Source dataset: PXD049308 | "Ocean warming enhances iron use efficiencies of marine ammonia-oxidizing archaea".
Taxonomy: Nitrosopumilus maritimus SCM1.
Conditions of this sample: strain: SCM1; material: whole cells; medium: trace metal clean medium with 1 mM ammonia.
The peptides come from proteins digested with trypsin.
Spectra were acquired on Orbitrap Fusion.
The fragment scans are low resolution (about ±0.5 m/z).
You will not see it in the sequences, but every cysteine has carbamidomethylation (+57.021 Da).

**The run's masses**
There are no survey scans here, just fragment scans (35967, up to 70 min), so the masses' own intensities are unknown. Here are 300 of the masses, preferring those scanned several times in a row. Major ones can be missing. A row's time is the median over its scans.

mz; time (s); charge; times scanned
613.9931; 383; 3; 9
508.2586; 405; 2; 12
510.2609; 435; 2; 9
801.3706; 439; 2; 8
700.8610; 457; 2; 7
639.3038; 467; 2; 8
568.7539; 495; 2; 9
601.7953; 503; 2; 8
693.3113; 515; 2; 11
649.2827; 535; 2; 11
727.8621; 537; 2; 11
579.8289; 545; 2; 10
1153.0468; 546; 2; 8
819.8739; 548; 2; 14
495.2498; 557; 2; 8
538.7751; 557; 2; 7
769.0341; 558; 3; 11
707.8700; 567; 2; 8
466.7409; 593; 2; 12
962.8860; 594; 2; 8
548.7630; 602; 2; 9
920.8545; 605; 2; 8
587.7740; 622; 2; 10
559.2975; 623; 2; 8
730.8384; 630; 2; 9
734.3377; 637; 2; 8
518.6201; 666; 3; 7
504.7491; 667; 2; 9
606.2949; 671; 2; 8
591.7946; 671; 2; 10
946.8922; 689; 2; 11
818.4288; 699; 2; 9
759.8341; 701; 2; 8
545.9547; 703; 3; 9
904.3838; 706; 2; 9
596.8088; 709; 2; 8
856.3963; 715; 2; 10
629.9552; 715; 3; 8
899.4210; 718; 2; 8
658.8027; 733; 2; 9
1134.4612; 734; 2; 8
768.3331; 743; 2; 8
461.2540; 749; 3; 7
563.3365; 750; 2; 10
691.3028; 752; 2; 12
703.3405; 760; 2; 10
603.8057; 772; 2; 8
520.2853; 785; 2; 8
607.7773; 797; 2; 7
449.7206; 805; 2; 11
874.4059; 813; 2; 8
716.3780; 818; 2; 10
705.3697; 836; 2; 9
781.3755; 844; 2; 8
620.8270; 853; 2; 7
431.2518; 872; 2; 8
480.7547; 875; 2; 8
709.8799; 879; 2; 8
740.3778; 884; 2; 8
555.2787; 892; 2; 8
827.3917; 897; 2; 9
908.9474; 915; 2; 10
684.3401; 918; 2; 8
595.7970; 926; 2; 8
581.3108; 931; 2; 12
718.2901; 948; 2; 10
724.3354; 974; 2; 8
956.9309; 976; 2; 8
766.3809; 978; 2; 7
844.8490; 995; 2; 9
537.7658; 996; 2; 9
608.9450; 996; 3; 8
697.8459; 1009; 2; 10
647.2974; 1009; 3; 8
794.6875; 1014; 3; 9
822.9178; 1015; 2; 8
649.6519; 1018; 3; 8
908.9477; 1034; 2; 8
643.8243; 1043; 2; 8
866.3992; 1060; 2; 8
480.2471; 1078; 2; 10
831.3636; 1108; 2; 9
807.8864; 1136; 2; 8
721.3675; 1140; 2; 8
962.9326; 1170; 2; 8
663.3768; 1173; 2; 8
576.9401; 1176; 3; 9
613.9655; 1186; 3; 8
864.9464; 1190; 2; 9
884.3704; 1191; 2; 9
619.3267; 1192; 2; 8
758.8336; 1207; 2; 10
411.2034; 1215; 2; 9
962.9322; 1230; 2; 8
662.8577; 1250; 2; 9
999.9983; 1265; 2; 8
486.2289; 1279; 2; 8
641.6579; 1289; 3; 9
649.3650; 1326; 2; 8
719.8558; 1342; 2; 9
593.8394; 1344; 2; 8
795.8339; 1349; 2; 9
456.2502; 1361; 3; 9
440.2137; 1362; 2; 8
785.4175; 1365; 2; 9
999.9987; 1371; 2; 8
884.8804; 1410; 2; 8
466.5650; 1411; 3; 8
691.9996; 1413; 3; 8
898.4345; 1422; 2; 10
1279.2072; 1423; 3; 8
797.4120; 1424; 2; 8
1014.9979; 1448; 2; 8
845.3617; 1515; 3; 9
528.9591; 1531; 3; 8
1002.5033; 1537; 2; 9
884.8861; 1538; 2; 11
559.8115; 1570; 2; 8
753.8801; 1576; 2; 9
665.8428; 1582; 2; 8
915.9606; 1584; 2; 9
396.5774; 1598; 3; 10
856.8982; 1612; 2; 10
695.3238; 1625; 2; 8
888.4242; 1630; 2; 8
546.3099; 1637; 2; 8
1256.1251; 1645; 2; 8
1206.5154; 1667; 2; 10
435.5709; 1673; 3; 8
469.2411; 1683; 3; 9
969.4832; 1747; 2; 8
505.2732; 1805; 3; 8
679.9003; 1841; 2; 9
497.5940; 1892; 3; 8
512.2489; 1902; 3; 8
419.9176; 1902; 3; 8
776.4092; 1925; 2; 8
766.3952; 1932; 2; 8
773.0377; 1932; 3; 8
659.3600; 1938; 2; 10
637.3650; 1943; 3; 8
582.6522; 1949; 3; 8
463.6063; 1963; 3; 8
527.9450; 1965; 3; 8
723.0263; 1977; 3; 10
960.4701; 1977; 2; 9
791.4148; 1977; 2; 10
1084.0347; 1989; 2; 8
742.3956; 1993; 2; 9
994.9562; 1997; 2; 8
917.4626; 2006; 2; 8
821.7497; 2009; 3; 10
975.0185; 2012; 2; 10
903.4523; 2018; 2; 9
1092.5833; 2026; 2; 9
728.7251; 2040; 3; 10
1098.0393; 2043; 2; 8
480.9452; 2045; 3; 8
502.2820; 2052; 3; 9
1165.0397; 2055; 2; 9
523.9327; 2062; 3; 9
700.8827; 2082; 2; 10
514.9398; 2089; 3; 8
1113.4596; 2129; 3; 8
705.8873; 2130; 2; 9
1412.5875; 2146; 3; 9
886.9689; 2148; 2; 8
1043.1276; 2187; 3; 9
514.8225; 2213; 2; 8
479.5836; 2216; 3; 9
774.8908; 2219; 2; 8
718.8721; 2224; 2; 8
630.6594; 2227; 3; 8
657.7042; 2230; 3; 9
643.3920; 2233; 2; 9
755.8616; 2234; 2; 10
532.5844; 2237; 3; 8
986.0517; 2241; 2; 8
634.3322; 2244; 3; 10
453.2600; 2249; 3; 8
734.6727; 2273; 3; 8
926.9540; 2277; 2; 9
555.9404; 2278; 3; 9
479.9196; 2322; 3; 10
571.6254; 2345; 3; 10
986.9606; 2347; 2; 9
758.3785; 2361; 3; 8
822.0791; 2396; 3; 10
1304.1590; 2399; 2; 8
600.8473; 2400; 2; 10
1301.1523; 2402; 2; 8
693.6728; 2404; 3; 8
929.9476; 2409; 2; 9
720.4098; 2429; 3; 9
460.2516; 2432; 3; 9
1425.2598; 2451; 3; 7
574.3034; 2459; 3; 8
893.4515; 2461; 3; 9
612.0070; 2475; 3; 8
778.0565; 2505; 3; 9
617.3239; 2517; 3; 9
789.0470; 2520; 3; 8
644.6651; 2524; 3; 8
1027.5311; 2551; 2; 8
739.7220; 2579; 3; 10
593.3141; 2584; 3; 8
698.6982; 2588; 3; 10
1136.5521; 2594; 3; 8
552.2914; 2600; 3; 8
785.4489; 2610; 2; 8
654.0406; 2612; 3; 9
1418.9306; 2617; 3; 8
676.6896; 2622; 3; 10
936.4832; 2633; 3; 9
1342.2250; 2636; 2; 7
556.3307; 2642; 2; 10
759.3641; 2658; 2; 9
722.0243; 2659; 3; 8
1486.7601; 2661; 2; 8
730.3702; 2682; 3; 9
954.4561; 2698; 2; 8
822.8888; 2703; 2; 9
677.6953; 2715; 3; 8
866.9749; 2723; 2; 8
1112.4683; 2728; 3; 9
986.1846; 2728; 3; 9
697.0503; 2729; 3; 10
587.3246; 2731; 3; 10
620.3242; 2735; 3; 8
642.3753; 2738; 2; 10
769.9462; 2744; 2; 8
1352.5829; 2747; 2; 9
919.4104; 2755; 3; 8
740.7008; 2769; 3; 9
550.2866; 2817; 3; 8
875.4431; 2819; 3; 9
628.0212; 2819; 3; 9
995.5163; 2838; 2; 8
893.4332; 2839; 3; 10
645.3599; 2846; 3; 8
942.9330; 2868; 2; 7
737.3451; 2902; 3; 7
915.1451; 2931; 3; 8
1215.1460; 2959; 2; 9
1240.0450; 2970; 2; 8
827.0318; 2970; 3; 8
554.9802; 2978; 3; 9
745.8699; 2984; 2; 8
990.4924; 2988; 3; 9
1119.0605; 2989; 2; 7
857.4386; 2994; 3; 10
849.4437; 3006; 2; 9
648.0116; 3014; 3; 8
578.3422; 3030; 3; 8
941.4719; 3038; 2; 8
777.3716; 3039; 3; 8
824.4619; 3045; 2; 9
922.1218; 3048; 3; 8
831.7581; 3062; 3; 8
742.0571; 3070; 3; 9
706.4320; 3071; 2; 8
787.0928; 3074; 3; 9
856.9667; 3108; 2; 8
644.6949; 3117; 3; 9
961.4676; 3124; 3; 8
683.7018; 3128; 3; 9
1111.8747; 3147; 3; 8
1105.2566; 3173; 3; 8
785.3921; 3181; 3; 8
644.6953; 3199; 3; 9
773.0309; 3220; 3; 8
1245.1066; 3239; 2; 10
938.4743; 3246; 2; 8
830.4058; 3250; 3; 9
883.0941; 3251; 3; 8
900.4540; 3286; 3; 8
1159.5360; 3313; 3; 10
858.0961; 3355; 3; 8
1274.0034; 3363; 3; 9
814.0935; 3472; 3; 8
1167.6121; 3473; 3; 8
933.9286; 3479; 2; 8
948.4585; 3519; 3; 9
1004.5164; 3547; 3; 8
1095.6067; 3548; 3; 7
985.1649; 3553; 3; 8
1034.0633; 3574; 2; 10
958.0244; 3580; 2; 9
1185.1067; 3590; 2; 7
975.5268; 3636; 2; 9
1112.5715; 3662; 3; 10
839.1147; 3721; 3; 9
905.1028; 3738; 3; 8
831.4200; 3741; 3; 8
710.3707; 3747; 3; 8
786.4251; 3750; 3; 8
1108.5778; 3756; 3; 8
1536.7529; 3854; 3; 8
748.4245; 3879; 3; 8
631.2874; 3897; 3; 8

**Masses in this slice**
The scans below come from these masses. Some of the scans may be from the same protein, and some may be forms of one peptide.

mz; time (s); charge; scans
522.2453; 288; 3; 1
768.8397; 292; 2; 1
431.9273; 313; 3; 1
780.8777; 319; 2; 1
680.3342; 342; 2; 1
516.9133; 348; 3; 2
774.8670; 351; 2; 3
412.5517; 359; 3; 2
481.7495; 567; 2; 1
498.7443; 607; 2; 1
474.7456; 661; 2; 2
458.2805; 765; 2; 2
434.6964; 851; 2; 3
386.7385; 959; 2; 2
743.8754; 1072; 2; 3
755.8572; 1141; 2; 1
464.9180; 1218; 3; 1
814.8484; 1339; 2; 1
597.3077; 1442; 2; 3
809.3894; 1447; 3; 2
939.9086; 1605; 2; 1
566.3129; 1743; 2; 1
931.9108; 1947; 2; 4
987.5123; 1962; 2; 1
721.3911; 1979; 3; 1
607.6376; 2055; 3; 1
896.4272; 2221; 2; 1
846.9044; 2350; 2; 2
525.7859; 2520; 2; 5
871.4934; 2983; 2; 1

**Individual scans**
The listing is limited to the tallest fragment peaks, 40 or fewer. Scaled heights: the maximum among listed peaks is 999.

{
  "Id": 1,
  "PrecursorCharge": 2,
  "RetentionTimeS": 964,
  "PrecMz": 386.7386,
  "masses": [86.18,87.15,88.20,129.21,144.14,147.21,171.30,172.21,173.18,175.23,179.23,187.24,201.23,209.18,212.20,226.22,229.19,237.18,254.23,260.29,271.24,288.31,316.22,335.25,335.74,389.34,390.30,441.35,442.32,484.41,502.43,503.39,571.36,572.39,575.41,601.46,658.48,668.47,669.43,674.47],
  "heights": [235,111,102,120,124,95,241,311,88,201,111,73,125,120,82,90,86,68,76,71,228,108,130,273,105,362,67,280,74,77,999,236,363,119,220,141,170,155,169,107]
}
ID: NGVLTLR
Confidence: secure
Runners-up: n/a
Peak identities:
y1	175.23
y2	288.31
y3	389.34
y4	502.43
y5	601.46
y6	658.48
b2	172.21
b3	271.24
y4-18	484.41
b3-17	254.23
a2	144.14
Imm-L/I	86.18
y3 iso1	390.30
y4 iso1	503.39

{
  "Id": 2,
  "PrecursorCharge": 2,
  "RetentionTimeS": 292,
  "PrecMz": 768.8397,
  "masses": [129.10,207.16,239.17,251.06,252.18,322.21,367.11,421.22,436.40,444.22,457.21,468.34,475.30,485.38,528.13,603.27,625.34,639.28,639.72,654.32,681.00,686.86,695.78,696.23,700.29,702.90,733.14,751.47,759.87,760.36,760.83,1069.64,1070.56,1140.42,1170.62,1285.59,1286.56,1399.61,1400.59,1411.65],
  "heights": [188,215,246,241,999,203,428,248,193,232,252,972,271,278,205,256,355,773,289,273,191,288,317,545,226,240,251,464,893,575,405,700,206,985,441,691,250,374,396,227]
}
ID: HNDTGEDNADAHLK
Confidence: secure
Runners-up: n/a
Peak identities:
y10	1069.64
y11	1170.62
y12	1285.59
y13	1399.61
y13(2+)	700.29
b2	252.18
b3	367.11
b11	1140.42
b12(2+)	639.28
b13(2+)	695.78
y1-18	129.10
y4 or b4	468.34
b6 or y6	654.32
precursor-18(2+)	759.87
y10 iso1	1070.56
y12 iso1	1286.56
y13 iso1	1400.59

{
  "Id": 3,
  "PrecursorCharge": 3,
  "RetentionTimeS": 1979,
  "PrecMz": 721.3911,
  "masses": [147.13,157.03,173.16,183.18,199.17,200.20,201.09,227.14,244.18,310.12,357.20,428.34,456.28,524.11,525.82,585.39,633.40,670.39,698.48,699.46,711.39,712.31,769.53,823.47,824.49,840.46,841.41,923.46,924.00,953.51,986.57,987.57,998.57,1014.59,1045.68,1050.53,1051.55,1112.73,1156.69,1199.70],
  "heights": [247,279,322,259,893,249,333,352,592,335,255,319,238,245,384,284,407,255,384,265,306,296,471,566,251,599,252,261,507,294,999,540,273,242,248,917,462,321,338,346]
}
ID: KPFLVLATQNPIENEGTYK
Confidence: secure
Runners-up: n/a
Peak identities:
y1	147.13
y2	310.12
y6	711.39
y7	840.46
y8	953.51
y9	1050.53
y9(2+)	525.82
b5	585.39
b6	698.48
b7	769.53
b9	998.57
b10	1112.73
y7 iso1	841.41
y9 iso1	1051.55

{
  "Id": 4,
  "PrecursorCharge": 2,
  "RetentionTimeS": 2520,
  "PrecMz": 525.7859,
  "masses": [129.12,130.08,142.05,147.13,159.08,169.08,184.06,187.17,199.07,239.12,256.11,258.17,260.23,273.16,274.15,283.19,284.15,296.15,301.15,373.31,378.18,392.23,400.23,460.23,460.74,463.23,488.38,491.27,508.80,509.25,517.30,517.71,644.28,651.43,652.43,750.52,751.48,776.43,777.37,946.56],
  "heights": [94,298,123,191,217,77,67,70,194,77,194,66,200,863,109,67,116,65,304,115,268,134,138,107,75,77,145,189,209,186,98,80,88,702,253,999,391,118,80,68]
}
ID: NWVYDLIK
Confidence: secure
Runners-up: n/a
Peak identities:
y1	147.13
y2	260.23
y3	373.31
y4	488.38
y5	651.43
y6	750.52
b2	301.15
b3	400.23
y1-18	129.12
y1-17	130.08
b2-18	283.19
b2-17	284.15
a2	273.16
Imm-W	159.08
y5 iso1	652.43
y6 iso1	751.48

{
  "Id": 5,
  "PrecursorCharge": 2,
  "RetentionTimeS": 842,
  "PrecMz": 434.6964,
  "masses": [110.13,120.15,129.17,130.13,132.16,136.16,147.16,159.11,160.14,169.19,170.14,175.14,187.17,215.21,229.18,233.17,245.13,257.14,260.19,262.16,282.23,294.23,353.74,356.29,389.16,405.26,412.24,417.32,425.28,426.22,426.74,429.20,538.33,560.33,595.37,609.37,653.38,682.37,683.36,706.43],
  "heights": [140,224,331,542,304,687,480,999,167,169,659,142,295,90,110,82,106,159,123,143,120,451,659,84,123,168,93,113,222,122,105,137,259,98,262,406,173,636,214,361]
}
ID: WSGDEFK
Confidence: secure
Runners-up: n/a
Peak identities:
y1	147.16
y2	294.23
y4	538.33
y5	595.37
y6	682.37
y1-18	129.17
y1-17	130.13
y3-18	405.26
Imm-F	120.15
y6 iso1	683.36

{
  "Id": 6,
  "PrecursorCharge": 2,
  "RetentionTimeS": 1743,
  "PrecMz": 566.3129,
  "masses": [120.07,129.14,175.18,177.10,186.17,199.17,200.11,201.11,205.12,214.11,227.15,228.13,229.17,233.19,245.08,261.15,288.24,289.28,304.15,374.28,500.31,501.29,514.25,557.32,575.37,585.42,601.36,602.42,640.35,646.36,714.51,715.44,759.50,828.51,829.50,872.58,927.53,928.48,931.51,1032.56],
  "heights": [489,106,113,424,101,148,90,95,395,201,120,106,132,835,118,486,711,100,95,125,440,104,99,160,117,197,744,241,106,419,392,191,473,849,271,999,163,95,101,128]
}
ID: GFVNITPDIR
Confidence: secure
Runners-up: n/a
Peak identities:
y1	175.18
y2	288.24
y4	500.31
y5	601.36
y6	714.51
y7	828.51
y8	927.53
b2	205.12
b3	304.15
b5-17	514.25
a2	177.10
precursor-18(2+)	557.32
Imm-F	120.07
y4 iso1	501.29
y5 iso1	602.42
y6 iso1	715.44
y7 iso1	829.50
y8 iso1	928.48

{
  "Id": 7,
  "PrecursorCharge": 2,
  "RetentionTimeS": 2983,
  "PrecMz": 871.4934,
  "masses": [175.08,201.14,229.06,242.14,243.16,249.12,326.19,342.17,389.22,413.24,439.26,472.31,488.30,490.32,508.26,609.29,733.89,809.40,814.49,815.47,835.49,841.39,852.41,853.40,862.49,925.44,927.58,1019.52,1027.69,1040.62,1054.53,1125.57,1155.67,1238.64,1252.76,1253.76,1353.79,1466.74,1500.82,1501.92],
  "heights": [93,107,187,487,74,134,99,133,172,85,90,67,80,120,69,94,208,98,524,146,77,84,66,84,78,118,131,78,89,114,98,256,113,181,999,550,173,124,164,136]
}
ID: IQFTPDLLPADILGTK
Confidence: probable
Runners-up: n/a
Peak identities:
y8	814.49
y9	927.58
y10	1040.62
y11	1155.67
y12	1252.76
y13	1353.79
y14	1500.82
b2	242.14
b3	389.22
b4	490.32
b7	815.47
b4-18	472.31
precursor-18(2+)	862.49
y12 iso1	1253.76
y14 iso1	1501.92

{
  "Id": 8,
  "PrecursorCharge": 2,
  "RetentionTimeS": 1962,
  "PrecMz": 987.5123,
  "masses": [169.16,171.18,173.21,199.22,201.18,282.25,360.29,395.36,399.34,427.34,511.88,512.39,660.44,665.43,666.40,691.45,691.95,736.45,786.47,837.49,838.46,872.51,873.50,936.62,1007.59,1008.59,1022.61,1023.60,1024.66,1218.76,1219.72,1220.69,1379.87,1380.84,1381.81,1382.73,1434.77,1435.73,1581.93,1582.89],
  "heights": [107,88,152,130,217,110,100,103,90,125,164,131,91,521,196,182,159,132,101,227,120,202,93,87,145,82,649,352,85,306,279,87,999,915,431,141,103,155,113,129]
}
ID: VVLDLGNGAQAVTAPNFCK
Confidence: probable
Runners-up: n/a
Peak identities:
y5	665.43
y6	736.45
y7	837.49
y8	936.62
y9	1007.59
y14	1434.77
b2	199.22
b4	427.34
a2	171.18
a4	399.34
a5	512.39
y5 iso1	666.40
y7 iso1	838.46
y9 iso1	1008.59

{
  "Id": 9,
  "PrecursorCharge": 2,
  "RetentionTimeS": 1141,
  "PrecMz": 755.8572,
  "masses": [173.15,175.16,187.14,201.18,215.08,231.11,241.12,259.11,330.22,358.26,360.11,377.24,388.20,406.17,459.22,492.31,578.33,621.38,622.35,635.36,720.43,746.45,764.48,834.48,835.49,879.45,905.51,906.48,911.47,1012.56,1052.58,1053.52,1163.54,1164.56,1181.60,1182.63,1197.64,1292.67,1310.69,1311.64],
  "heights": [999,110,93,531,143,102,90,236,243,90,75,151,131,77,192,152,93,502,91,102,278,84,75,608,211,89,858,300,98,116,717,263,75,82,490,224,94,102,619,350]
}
ID: TVEEFANVEDTTR
Confidence: secure
Runners-up: n/a
Peak identities:
y1	175.16
y3	377.24
y4	492.31
y5	621.38
y6	720.43
y7	834.48
y8	905.51
y9	1052.58
y10	1181.60
y11	1310.69
b2	201.18
b3	330.22
b4	459.22
y2-17	259.11
y3-17	360.11
y10-18	1163.54
y10-17	1164.56
y11-18	1292.67
a2	173.15
a5	578.33
y5 iso1	622.35
y7 iso1	835.49
y8 iso1	906.48
y9 iso1	1053.52
y10 iso1	1182.63
y11 iso1	1311.64

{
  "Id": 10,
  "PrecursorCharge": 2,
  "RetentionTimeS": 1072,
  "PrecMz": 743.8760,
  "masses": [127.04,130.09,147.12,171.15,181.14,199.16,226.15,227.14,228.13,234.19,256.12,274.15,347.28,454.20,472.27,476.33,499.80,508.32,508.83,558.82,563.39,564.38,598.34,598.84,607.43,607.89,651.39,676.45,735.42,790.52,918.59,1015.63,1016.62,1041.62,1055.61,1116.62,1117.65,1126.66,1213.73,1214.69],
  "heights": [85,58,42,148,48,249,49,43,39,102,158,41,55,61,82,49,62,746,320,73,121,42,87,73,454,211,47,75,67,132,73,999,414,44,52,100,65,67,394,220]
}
ID: GSEPTPQNLSELSK
Confidence: secure
Runners-up: n/a
Peak identities:
y1	147.12
y2	234.19
y3	347.28
y4	476.33
y5	563.39
y6	676.45
y7	790.52
y8	918.59
y9	1015.63
y9(2+)	508.32
y10	1116.62
y10(2+)	558.82
y11	1213.73
y11(2+)	607.43
b3	274.15
b5	472.27
y1-17	130.09
y11-18(2+)	598.34
b2-18	127.04
b3-18	256.12
b5-18	454.20
y5 iso1	564.38
y9 iso1	1016.62
y10 iso1	1117.65
y11 iso1	1214.69

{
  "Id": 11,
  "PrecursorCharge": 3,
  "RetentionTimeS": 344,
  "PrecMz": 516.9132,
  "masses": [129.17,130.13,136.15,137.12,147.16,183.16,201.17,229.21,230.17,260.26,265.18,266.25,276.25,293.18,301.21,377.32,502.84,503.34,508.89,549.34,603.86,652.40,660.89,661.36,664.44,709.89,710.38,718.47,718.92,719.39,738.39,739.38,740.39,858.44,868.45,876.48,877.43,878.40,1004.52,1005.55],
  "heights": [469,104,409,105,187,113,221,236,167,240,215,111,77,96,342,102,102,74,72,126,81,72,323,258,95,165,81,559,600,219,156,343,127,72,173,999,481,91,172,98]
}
ID: IDNAMKPDDTATEK
Confidence: secure
Runners-up: n/a
Peak identities:
y1	147.16
y2	276.25
y3	377.32
y5	549.34
y6	664.44
y8	876.48
y9	1004.52
y9(2+)	502.84
y11(2+)	603.86
y12(2+)	660.89
y13(2+)	718.47
b2	229.21
y1-18	129.17
y8-18	858.44
b8-17	868.45
a2	201.17
y8 iso1	877.43
y9 iso1	1005.55

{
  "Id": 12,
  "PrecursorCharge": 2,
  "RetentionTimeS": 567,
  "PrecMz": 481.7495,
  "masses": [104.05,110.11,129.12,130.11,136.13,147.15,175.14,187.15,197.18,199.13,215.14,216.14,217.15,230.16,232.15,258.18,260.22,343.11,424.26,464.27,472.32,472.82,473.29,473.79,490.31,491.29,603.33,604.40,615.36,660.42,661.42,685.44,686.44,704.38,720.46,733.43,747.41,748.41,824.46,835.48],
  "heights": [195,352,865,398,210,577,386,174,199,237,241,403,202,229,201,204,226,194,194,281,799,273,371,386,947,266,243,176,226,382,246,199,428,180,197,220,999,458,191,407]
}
ID: TNSGISLDR
Confidence: secure
Runners-up: n/a
Peak identities:
y1	175.14
y4	490.31
y5	603.33
y6	660.42
y7	747.41
b2	216.14
b2-17	199.13
b4-17	343.11
precursor-18(2+)	472.82
y4 iso1	491.29
y7 iso1	748.41

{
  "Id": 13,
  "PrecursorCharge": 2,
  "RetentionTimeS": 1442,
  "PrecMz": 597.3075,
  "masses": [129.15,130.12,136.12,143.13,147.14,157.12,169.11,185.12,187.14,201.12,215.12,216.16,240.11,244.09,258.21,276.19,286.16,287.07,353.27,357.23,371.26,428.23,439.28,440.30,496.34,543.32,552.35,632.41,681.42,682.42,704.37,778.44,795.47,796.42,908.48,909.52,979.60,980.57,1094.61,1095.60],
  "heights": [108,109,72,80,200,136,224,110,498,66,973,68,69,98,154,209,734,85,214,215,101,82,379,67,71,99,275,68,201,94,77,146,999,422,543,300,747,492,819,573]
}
ID: VDALNELYEK
Confidence: secure
Runners-up: n/a
Peak identities:
y1	147.14
y2	276.19
y3	439.28
y4	552.35
y5	681.42
y6	795.47
y7	908.48
y8	979.60
y9	1094.61
b2	215.12
b3	286.16
y1-18	129.15
y1-17	130.12
y6-17	778.44
b5-17	496.34
a2	187.14
a4	371.26
a3 or y2-18	258.21
Imm-Y	136.12
y3 iso1	440.30
y5 iso1	682.42
y6 iso1	796.42
y7 iso1	909.52
y8 iso1	980.57
y9 iso1	1095.60

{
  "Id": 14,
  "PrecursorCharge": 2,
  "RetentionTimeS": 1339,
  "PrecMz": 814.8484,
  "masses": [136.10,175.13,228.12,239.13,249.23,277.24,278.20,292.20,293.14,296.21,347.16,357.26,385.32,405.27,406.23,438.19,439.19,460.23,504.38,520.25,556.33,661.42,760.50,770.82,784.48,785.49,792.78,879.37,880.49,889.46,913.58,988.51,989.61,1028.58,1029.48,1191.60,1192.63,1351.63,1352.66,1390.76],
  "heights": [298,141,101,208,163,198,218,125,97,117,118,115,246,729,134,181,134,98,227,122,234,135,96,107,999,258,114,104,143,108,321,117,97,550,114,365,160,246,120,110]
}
ID: YNCYDEPMGNPLR
Confidence: secure
Runners-up: n/a
Peak identities:
y1	175.13
y3	385.32
y5	556.33
y7	784.48
y8	913.58
y9	1028.58
y10	1191.60
y11	1351.63
b2	278.20
b3	438.19
y7 iso1	785.49
y9 iso1	1029.48
y10 iso1	1192.63
y11 iso1	1352.66

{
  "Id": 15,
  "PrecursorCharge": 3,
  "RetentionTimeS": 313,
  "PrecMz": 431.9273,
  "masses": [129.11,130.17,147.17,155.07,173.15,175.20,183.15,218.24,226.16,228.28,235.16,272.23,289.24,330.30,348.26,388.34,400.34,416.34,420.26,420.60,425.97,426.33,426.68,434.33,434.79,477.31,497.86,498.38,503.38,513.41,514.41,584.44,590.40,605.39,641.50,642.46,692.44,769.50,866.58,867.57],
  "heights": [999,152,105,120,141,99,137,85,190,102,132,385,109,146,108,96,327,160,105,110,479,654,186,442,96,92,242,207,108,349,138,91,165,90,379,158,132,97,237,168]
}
ID: EAVKPQGALKPR
Confidence: secure
Runners-up: n/a
Peak identities:
y1	175.20
y2	272.23
y3	400.34
y4	513.41
y5	584.44
y6	641.50
y7	769.50
y8	866.58
y9(2+)	497.86
b2-18	183.15
b7-18	692.44
a2	173.15
precursor-18(3+)	426.33
y4 iso1	514.41
y6 iso1	642.46
y8 iso1	867.57

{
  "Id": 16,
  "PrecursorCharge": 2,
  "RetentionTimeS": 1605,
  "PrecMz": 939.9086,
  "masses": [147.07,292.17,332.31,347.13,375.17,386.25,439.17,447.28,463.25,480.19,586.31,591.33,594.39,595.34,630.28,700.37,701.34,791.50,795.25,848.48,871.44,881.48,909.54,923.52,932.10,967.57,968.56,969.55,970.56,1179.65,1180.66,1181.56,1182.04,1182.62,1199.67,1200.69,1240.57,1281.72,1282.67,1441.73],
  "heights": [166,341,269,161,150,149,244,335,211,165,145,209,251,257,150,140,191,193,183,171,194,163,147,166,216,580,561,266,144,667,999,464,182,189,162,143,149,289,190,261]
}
ID: YGAM(+15.99)CTPDPYLFDGQK
Confidence: secure
Runners-up: n/a
Peak identities:
y1	147.07
y3	332.31
y4	447.28
y5	594.39
y8	967.57
y10	1179.65
b3	292.17
b4	439.17
b6	700.37

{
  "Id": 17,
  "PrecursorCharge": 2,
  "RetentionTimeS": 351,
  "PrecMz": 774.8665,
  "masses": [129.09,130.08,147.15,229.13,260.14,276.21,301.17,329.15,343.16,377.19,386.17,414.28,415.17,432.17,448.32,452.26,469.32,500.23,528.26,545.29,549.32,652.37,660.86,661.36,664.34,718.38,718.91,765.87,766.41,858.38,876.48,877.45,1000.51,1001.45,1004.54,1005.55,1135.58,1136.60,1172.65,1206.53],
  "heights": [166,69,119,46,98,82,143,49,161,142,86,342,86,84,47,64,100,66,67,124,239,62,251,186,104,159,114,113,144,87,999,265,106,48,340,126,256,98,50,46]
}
Same neutral mass as scan 11, in a different charge state and at about the same time. Recurring here: that scan's y2, y3, y5, y6, y8, y9, y12(2+) and y13(2+).
ID: IDNAMKPDDTATEK
Confidence: secure
Runners-up: n/a
Peak identities:
y1	147.15
y2	276.21
y3	377.19
y4	448.32
y5	549.32
y6	664.34
y8	876.48
y9	1004.54
y10	1135.58
y11	1206.53
y12(2+)	660.86
y13(2+)	718.38
b2	229.13
b3	343.16
b4	414.28
b5	545.29
b9	1000.51
b11	1172.65
y1-18	129.09
y8-18	858.38
b5-17	528.26
a4	386.17
precursor-18(2+)	765.87
b4 iso1	415.17
y8 iso1	877.45
b9 iso1	1001.45
y9 iso1	1005.55
y10 iso1	1136.60

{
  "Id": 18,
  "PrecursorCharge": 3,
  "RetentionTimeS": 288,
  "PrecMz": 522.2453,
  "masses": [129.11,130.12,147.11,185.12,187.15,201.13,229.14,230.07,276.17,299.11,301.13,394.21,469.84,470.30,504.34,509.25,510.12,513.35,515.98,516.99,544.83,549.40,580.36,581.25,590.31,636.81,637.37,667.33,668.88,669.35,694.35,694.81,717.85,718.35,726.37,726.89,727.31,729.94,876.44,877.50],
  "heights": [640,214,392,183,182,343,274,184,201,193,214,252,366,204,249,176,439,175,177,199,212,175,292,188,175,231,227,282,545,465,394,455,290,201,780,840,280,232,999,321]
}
Compared with scan 17, the neutral mass is about 16.00 Da heavier. The peaks in common include that scan's b2, y1, y2, y5 and y8. Shifted by that mass, divided by the ion's charge: that scan's y12(2+) to 668.88, y13(2+) to 726.37.
ID: IDNAM(+15.99)KPDDTATEK
Confidence: probable
Runners-up: n/a
Peak identities:
y1	147.11
y2	276.17
y5	549.40
y8	876.44
y12(2+)	668.88
y13(2+)	726.37
b2	229.14
y1-18	129.11
a2	201.13
y8 iso1	877.50

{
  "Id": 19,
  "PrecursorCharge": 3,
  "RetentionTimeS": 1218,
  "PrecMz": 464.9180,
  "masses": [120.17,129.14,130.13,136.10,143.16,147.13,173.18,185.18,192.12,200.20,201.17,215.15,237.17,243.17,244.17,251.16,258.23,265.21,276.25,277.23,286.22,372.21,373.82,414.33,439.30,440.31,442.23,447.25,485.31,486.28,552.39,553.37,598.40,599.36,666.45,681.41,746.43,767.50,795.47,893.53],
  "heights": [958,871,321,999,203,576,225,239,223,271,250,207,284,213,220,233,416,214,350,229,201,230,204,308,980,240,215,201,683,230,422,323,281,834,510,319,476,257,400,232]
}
Against scan 13, the neutral mass is about 199.13 Da heavier. Recurring here: scan 13's y1, y2, y3, y4, y5 and y6. Moved by the same mass: scan 13's b2 to 414.33 (b4 here), b3 to 485.31 (b5 here).
ID: AKVDALNELYEK
Confidence: secure
Runners-up: n/a
Peak identities:
y1	147.13
y2	276.25
y3	439.30
y4	552.39
y5	681.41
y6	795.47
b2	200.20
b4	414.33
b5	485.31
b5(2+)	243.17
b6	598.40
y1-18	129.14
Imm-Y	136.10
y3 iso1	440.31
b5 iso1	486.28

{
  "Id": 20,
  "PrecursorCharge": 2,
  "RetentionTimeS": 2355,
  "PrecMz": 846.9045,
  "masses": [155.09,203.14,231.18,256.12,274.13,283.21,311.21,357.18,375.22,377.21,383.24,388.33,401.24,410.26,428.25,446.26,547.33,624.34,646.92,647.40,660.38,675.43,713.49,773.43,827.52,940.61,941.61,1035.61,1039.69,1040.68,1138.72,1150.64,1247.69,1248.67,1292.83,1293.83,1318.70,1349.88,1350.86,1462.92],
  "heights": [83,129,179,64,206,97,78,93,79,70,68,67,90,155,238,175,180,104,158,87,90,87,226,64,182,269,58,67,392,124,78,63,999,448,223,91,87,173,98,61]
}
ID: TGDTAPDFDLLGIDDK
Confidence: secure
Runners-up: n/a
Peak identities:
y3	377.21
y5	547.33
y6	660.38
y7	773.43
y9	1035.61
y10	1150.64
y11	1247.69
y11(2+)	624.34
y12	1318.70
b3	274.13
b4	375.22
b5	446.26
b3-18	256.12
b4-18	357.18
b5-18	428.25
y11 iso1	1248.67

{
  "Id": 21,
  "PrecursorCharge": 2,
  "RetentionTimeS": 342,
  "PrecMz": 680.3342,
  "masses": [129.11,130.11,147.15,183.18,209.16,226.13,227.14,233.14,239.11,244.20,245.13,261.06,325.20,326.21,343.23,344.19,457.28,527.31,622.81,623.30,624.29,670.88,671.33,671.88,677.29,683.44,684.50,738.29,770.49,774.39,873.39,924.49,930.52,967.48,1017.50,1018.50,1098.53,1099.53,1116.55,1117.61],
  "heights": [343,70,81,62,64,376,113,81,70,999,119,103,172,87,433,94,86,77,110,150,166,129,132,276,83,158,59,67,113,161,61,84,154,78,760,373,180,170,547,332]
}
ID: DKVSCSPENVPK
Confidence: secure
Runners-up: n/a
Peak identities:
y1	147.15
y4	457.28
y6	683.44
y7	770.49
y8	930.52
y9	1017.50
y10	1116.55
y11(2+)	622.81
b6	677.29
b7	774.39
y1-18	129.11
b3-18	325.20
b2-18 or y2-18	226.13
y2 or b2	244.20
y3 or b3	343.23
b10-18 or y10-18	1098.53
precursor-18(2+)	671.33
y6 iso1	684.50
y9 iso1	1018.50
y10 iso1	1117.61

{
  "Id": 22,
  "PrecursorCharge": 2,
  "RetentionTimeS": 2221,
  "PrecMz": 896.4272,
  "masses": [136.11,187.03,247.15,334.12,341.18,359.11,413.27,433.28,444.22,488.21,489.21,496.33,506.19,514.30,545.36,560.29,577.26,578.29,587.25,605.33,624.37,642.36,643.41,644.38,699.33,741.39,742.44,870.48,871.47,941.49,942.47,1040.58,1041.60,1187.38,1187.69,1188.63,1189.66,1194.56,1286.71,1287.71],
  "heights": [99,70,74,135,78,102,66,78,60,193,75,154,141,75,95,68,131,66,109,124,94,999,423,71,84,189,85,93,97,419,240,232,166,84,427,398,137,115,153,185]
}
ID: GDGEFVFVAEVPGPEDK
Confidence: secure
Runners-up: n/a
Peak identities:
y5	545.36
y6	642.36
y7	741.39
y8	870.48
y9	941.49
y10	1040.58
y11	1187.69
y12	1286.71
b4	359.11
b5	506.19
b6	605.33
y6-18	624.37
b4-18	341.18
b6-18	587.25
a6	577.26
b5-18 or y4	488.21
y6 iso1	643.41
y7 iso1	742.44
y9 iso1	942.47
y10 iso1	1041.60
y11 iso1	1188.63

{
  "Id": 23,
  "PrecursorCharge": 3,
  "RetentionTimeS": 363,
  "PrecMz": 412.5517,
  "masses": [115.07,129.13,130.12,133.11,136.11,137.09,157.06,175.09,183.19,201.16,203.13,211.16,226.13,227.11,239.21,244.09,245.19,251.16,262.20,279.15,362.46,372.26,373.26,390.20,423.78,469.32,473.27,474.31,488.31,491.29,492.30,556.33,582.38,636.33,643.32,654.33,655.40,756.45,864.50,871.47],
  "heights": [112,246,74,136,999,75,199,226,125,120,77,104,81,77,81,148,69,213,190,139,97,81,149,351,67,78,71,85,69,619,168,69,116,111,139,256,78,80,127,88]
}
ID: DQKPLYTQSR
Confidence: secure
Runners-up: n/a
Peak identities:
y1	175.09
y2	262.20
y3	390.20
y4	491.29
y5	654.33
y7	864.50
b2	244.09
b3	372.26
b4	469.32
b5	582.38
b6(2+)	373.26
y1-18	157.06
y4-18	473.27
y4-17	474.31
y5-18	636.33
b2-18	226.13
Imm-Y	136.11
y4 iso1	492.30
y5 iso1	655.40

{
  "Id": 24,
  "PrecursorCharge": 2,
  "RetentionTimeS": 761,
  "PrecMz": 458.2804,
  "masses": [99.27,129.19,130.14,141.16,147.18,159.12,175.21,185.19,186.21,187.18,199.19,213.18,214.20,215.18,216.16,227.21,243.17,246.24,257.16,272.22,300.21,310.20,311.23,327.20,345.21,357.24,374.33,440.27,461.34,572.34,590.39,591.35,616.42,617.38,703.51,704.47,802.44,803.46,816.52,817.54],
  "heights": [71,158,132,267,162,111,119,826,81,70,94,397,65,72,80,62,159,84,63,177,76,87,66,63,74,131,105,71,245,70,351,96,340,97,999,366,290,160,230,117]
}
ID: VLLESQVK
Confidence: secure
Runners-up: n/a
Peak identities:
y1	147.18
y2	246.24
y3	374.33
y4	461.34
y5	590.39
y6	703.51
y7	816.52
b2	213.18
y1-18	129.19
y3-17	357.24
y5-18	572.34
a2	185.19
y5 iso1	591.35
y6 iso1	704.47
y7 iso1	817.54

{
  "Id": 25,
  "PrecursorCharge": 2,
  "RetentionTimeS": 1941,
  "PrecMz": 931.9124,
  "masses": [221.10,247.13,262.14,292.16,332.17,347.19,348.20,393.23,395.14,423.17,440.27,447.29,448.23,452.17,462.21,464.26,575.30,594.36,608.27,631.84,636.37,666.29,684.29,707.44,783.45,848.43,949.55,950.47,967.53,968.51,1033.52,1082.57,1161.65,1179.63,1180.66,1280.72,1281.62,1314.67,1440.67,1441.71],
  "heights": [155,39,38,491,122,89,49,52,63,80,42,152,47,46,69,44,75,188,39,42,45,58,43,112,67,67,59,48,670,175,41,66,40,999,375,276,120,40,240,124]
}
Against scan 16, the neutral mass is about 15.99 Da lighter. The peaks in common include that scan's b3, y3, y4, y5, y8 and y10. Moved by the same mass: scan 16's b4 to 423.17, b6 to 684.29.
ID: YGAMCTPDPYLFDGQK
Confidence: secure
Runners-up: n/a
Peak identities:
y3	332.17
y4	447.29
y5	594.36
y6	707.44
y8	967.53
y9	1082.57
y10	1179.63
y11	1280.72
y12	1440.67
b2	221.10
b3	292.16
b4	423.17
b6	684.29
y8-18	949.55
y10-18	1161.65
y11-18(2+)	631.84
b6-18	666.29
a4	395.14
y4 iso1	448.23
y8 iso1	968.51
y10 iso1	1180.66
y11 iso1	1281.62
y12 iso1	1441.71

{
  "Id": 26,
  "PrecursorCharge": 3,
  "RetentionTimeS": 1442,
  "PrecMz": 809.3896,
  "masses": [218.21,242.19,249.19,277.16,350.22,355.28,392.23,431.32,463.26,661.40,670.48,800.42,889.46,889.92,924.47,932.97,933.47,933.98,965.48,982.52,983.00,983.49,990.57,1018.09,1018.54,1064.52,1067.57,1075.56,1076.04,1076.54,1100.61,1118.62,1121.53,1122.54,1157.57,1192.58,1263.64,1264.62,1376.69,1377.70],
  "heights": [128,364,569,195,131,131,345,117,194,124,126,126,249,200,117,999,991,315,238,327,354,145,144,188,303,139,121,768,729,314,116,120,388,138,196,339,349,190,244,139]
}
ID: LYDAVSGNNTSWKDDVTENVAK
Confidence: secure
Runners-up: n/a
Peak identities:
y2	218.21
y4	431.32
y6	661.40
y9	990.57
y10	1118.62
y16(2+)	889.46
y17(2+)	932.97
y18(2+)	982.52
y19(2+)	1018.09
y20(2+)	1075.56
b2	277.16
b3	392.23
b4	463.26
y10-18	1100.61
a2	249.19

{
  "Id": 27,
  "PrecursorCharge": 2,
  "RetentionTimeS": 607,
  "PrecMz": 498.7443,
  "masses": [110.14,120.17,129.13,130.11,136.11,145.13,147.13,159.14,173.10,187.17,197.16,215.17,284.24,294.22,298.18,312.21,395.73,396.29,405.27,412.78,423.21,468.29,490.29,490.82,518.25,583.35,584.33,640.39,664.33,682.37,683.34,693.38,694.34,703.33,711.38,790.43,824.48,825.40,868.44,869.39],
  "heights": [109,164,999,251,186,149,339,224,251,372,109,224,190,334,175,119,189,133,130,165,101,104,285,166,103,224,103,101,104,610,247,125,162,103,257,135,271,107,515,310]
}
Relative to scan 5, the neutral mass is about 128.10 Da heavier. Recurring here: that scan's y1, y2 and y6.
ID: KWSGDEFK
Confidence: secure
Runners-up: n/a
Peak identities:
y1	147.13
y2	294.22
y3	423.21
y6	682.37
y7	868.44
b6	703.33
y1-18	129.13
y3-18	405.27
y6-18	664.33
b2-17 or y5(2+)	298.18
Imm-F	120.17
Imm-W	159.14
y6 iso1	683.34
y7 iso1	869.39

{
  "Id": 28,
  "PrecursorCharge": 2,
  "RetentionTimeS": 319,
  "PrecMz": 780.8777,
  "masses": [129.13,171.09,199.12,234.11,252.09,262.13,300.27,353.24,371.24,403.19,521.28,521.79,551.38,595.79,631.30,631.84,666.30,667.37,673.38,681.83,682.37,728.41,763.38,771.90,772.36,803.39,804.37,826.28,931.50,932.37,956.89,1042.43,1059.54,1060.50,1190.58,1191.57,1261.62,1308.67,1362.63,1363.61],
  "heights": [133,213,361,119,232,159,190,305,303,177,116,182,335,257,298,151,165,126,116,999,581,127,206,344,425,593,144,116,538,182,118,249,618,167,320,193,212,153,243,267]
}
ID: VVTAMQQHDTSTSR
Confidence: secure
Runners-up: n/a
Peak identities:
y2	262.13
y5	551.38
y6	666.30
y7	803.39
y8	931.50
y9	1059.54
y10	1190.58
y10(2+)	595.79
y11	1261.62
y11(2+)	631.30
y12	1362.63
y12(2+)	681.83
b2	199.12
b3	300.27
b4	371.24
y9-17	1042.43
y9-18(2+)	521.28
b4-18	353.24
a2	171.09
precursor-18(2+)	771.90
y7 iso1	804.37
y8 iso1	932.37
y9 iso1	1060.50
y10 iso1	1191.57

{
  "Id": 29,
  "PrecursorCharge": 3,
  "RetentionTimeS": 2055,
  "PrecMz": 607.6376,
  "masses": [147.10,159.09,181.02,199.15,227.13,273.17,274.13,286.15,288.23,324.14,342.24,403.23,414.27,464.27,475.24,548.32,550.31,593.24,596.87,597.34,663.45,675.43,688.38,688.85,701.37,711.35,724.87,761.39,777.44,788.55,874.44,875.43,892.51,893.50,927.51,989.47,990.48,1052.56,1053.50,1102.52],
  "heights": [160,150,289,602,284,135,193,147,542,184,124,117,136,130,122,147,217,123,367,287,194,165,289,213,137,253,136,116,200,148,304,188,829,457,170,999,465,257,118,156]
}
Compared with scan 20, the neutral mass is about 128.10 Da heavier. Shared peaks include that scan's b3. Shifted by that mass, divided by the ion's charge: scan 20's y5 to 675.43 (y6 here), y6 to 788.55 (y7 here), y11(2+) to 688.38 (y12(2+) here).
ID: TGDTAPDFDLLGIDDKK
Confidence: probable
Runners-up: n/a
Peak identities:
y1	147.10
y6	675.43
y7	788.55
y12(2+)	688.38
b2	159.09
b3	274.13
b8(2+)	403.23
b12-18(2+)	593.24

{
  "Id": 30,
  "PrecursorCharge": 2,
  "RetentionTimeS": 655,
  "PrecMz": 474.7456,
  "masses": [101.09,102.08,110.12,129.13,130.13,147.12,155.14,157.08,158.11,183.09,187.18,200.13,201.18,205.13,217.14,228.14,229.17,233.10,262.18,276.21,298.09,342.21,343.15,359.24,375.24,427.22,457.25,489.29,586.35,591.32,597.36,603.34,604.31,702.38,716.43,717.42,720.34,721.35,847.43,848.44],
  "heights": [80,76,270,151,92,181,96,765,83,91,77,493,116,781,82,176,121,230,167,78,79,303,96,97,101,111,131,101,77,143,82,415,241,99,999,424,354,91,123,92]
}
ID: TMINNIDK
Confidence: secure
Runners-up: n/a
Peak identities:
y1	147.12
y2	262.18
y3	375.24
y4	489.29
y5	603.34
y6	716.43
y7	847.43
b2	233.10
y1-18	129.13
y5-17	586.35
a2	205.13
y6 iso1	717.42

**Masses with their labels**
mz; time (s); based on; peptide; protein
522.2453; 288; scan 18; IDNAM(+15.99)KPDDTATEK; Alkyl hydroperoxide reductase/ Thiol specific antioxidant/ Mal allergen (A9A4T8)
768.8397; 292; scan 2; HNDTGEDNADAHLK; Secondary thiamine-phosphate synthase enzyme (A9A150)
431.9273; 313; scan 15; EAVKPQGALKPR; SNF7 (A9A552)
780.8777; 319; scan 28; VVTAMQQHDTSTSR; SNF7 (A9A552)
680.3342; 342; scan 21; DKVSCSPENVPK; Phosphoglucosamine mutase (A9A2Z2)
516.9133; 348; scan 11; IDNAMKPDDTATEK; Alkyl hydroperoxide reductase/ Thiol specific antioxidant/ Mal allergen (A9A4T8)
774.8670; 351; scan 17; IDNAMKPDDTATEK; Alkyl hydroperoxide reductase/ Thiol specific antioxidant/ Mal allergen (A9A4T8)
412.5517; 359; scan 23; DQKPLYTQSR; Hsp20/alpha crystallin family protein (A9A3P0)
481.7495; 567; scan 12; TNSGISLDR; Uncharacterized protein (A9A3S1)
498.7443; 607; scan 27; KWSGDEFK; Uncharacterized protein (A9A414)
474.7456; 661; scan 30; TMINNIDK; Alkyl hydroperoxide reductase/ Thiol specific antioxidant/ Mal allergen (A9A4T8)
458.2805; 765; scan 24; VLLESQVK; Alkyl hydroperoxide reductase/ Thiol specific antioxidant/ Mal allergen (A9A4T8)
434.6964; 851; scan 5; WSGDEFK; Uncharacterized protein (A9A414)
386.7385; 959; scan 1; NGVLTLR; Hsp20/alpha crystallin family protein (A9A3P0)
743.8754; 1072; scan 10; GSEPTPQNLSELSK; Phosphoglucosamine mutase (A9A2Z2)
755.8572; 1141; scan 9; TVEEFANVEDTTR; Cytidyltransferase-like domain-containing protein (A9A320)
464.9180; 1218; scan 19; AKVDALNELYEK; Alkyl hydroperoxide reductase/ Thiol specific antioxidant/ Mal allergen (A9A4T8)
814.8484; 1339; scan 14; YNCYDEPMGNPLR; Uncharacterized protein (A9A3S1)
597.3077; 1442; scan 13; VDALNELYEK; Alkyl hydroperoxide reductase/ Thiol specific antioxidant/ Mal allergen (A9A4T8)
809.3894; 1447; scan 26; LYDAVSGNNTSWKDDVTENVAK; Cytidyltransferase-like domain-containing protein (A9A320)
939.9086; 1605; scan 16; YGAM(+15.99)CTPDPYLFDGQK; Alkyl hydroperoxide reductase/ Thiol specific antioxidant/ Mal allergen (A9A4T8)
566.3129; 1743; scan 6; GFVNITPDIR; Secondary thiamine-phosphate synthase enzyme (A9A150)
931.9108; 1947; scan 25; YGAMCTPDPYLFDGQK; Alkyl hydroperoxide reductase/ Thiol specific antioxidant/ Mal allergen (A9A4T8)
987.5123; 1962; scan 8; VVLDLGNGAQAVTAPNFCK; Phosphoglucosamine mutase (A9A2Z2)
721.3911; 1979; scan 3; KPFLVLATQNPIENEGTYK; ATPase associated with various cellular activities AAA_3 (A9A1M4)
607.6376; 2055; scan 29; TGDTAPDFDLLGIDDKK; Alkyl hydroperoxide reductase/ Thiol specific antioxidant/ Mal allergen (A9A4T8)
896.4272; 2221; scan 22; GDGEFVFVAEVPGPEDK; Hsp20/alpha crystallin family protein (A9A3P0)
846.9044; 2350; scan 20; TGDTAPDFDLLGIDDK; Alkyl hydroperoxide reductase/ Thiol specific antioxidant/ Mal allergen (A9A4T8)
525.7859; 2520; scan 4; NWVYDLIK; Hsp20/alpha crystallin family protein (A9A3P0)
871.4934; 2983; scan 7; IQFTPDLLPADILGTK; ATPase associated with various cellular activities AAA_3 (A9A1M4)

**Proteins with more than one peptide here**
- Scans 1, 4, 22 and 23: 4 peptides of Hsp20/alpha crystallin family protein (Nmar_1406, A9A3P0). These scans cover residues 84-93, 99-123 and 162-168 of its 170 residues.
- Scans 2 and 6: 2 peptides of Secondary thiamine-phosphate synthase enzyme (Nmar_0111, A9A150). These scans cover residues 28-37 and 92-105 of its 150 residues.
- Scans 3 and 7: 2 peptides of ATPase associated with various cellular activities AAA_3 (Nmar_1643, A9A1M4). These scans cover residues 90-105 and 162-180 of its 340 residues.
- Scans 5 and 27: 2 peptides of Uncharacterized protein (Nmar_0302, A9A414). These scans cover residues 23-30 of its 86 residues.
- Scans 8, 10 and 21: 3 peptides of Phosphoglucosamine mutase (Nmar_0224, A9A2Z2). These scans cover residues 172-190, 211-224 and 370-381 of its 449 residues.
- Scans 9 and 26: 2 peptides of Cytidyltransferase-like domain-containing protein (Nmar_0252, A9A320). These scans cover residues 145-166 and 174-186 of its 201 residues.
- Scans 11, 13, 16, 17, 18, 19, 20, 24, 25, 29 and 30: 8 peptides of Alkyl hydroperoxide reductase/ Thiol specific antioxidant/ Mal allergen (Nmar_1496, A9A4T8). These scans cover residues 2-9, 12-28, 54-65, 116-131 and 139-160 of its 184 residues.
- Scans 12 and 14: 2 peptides of Uncharacterized protein (Nmar_1437, A9A3S1). These scans cover residues 159-171 and 223-231 of its 311 residues.
- Scans 15 and 28: 2 peptides of SNF7 (Nmar_0061, A9A552). These scans cover residues 22-33 and 66-79 of its 216 residues.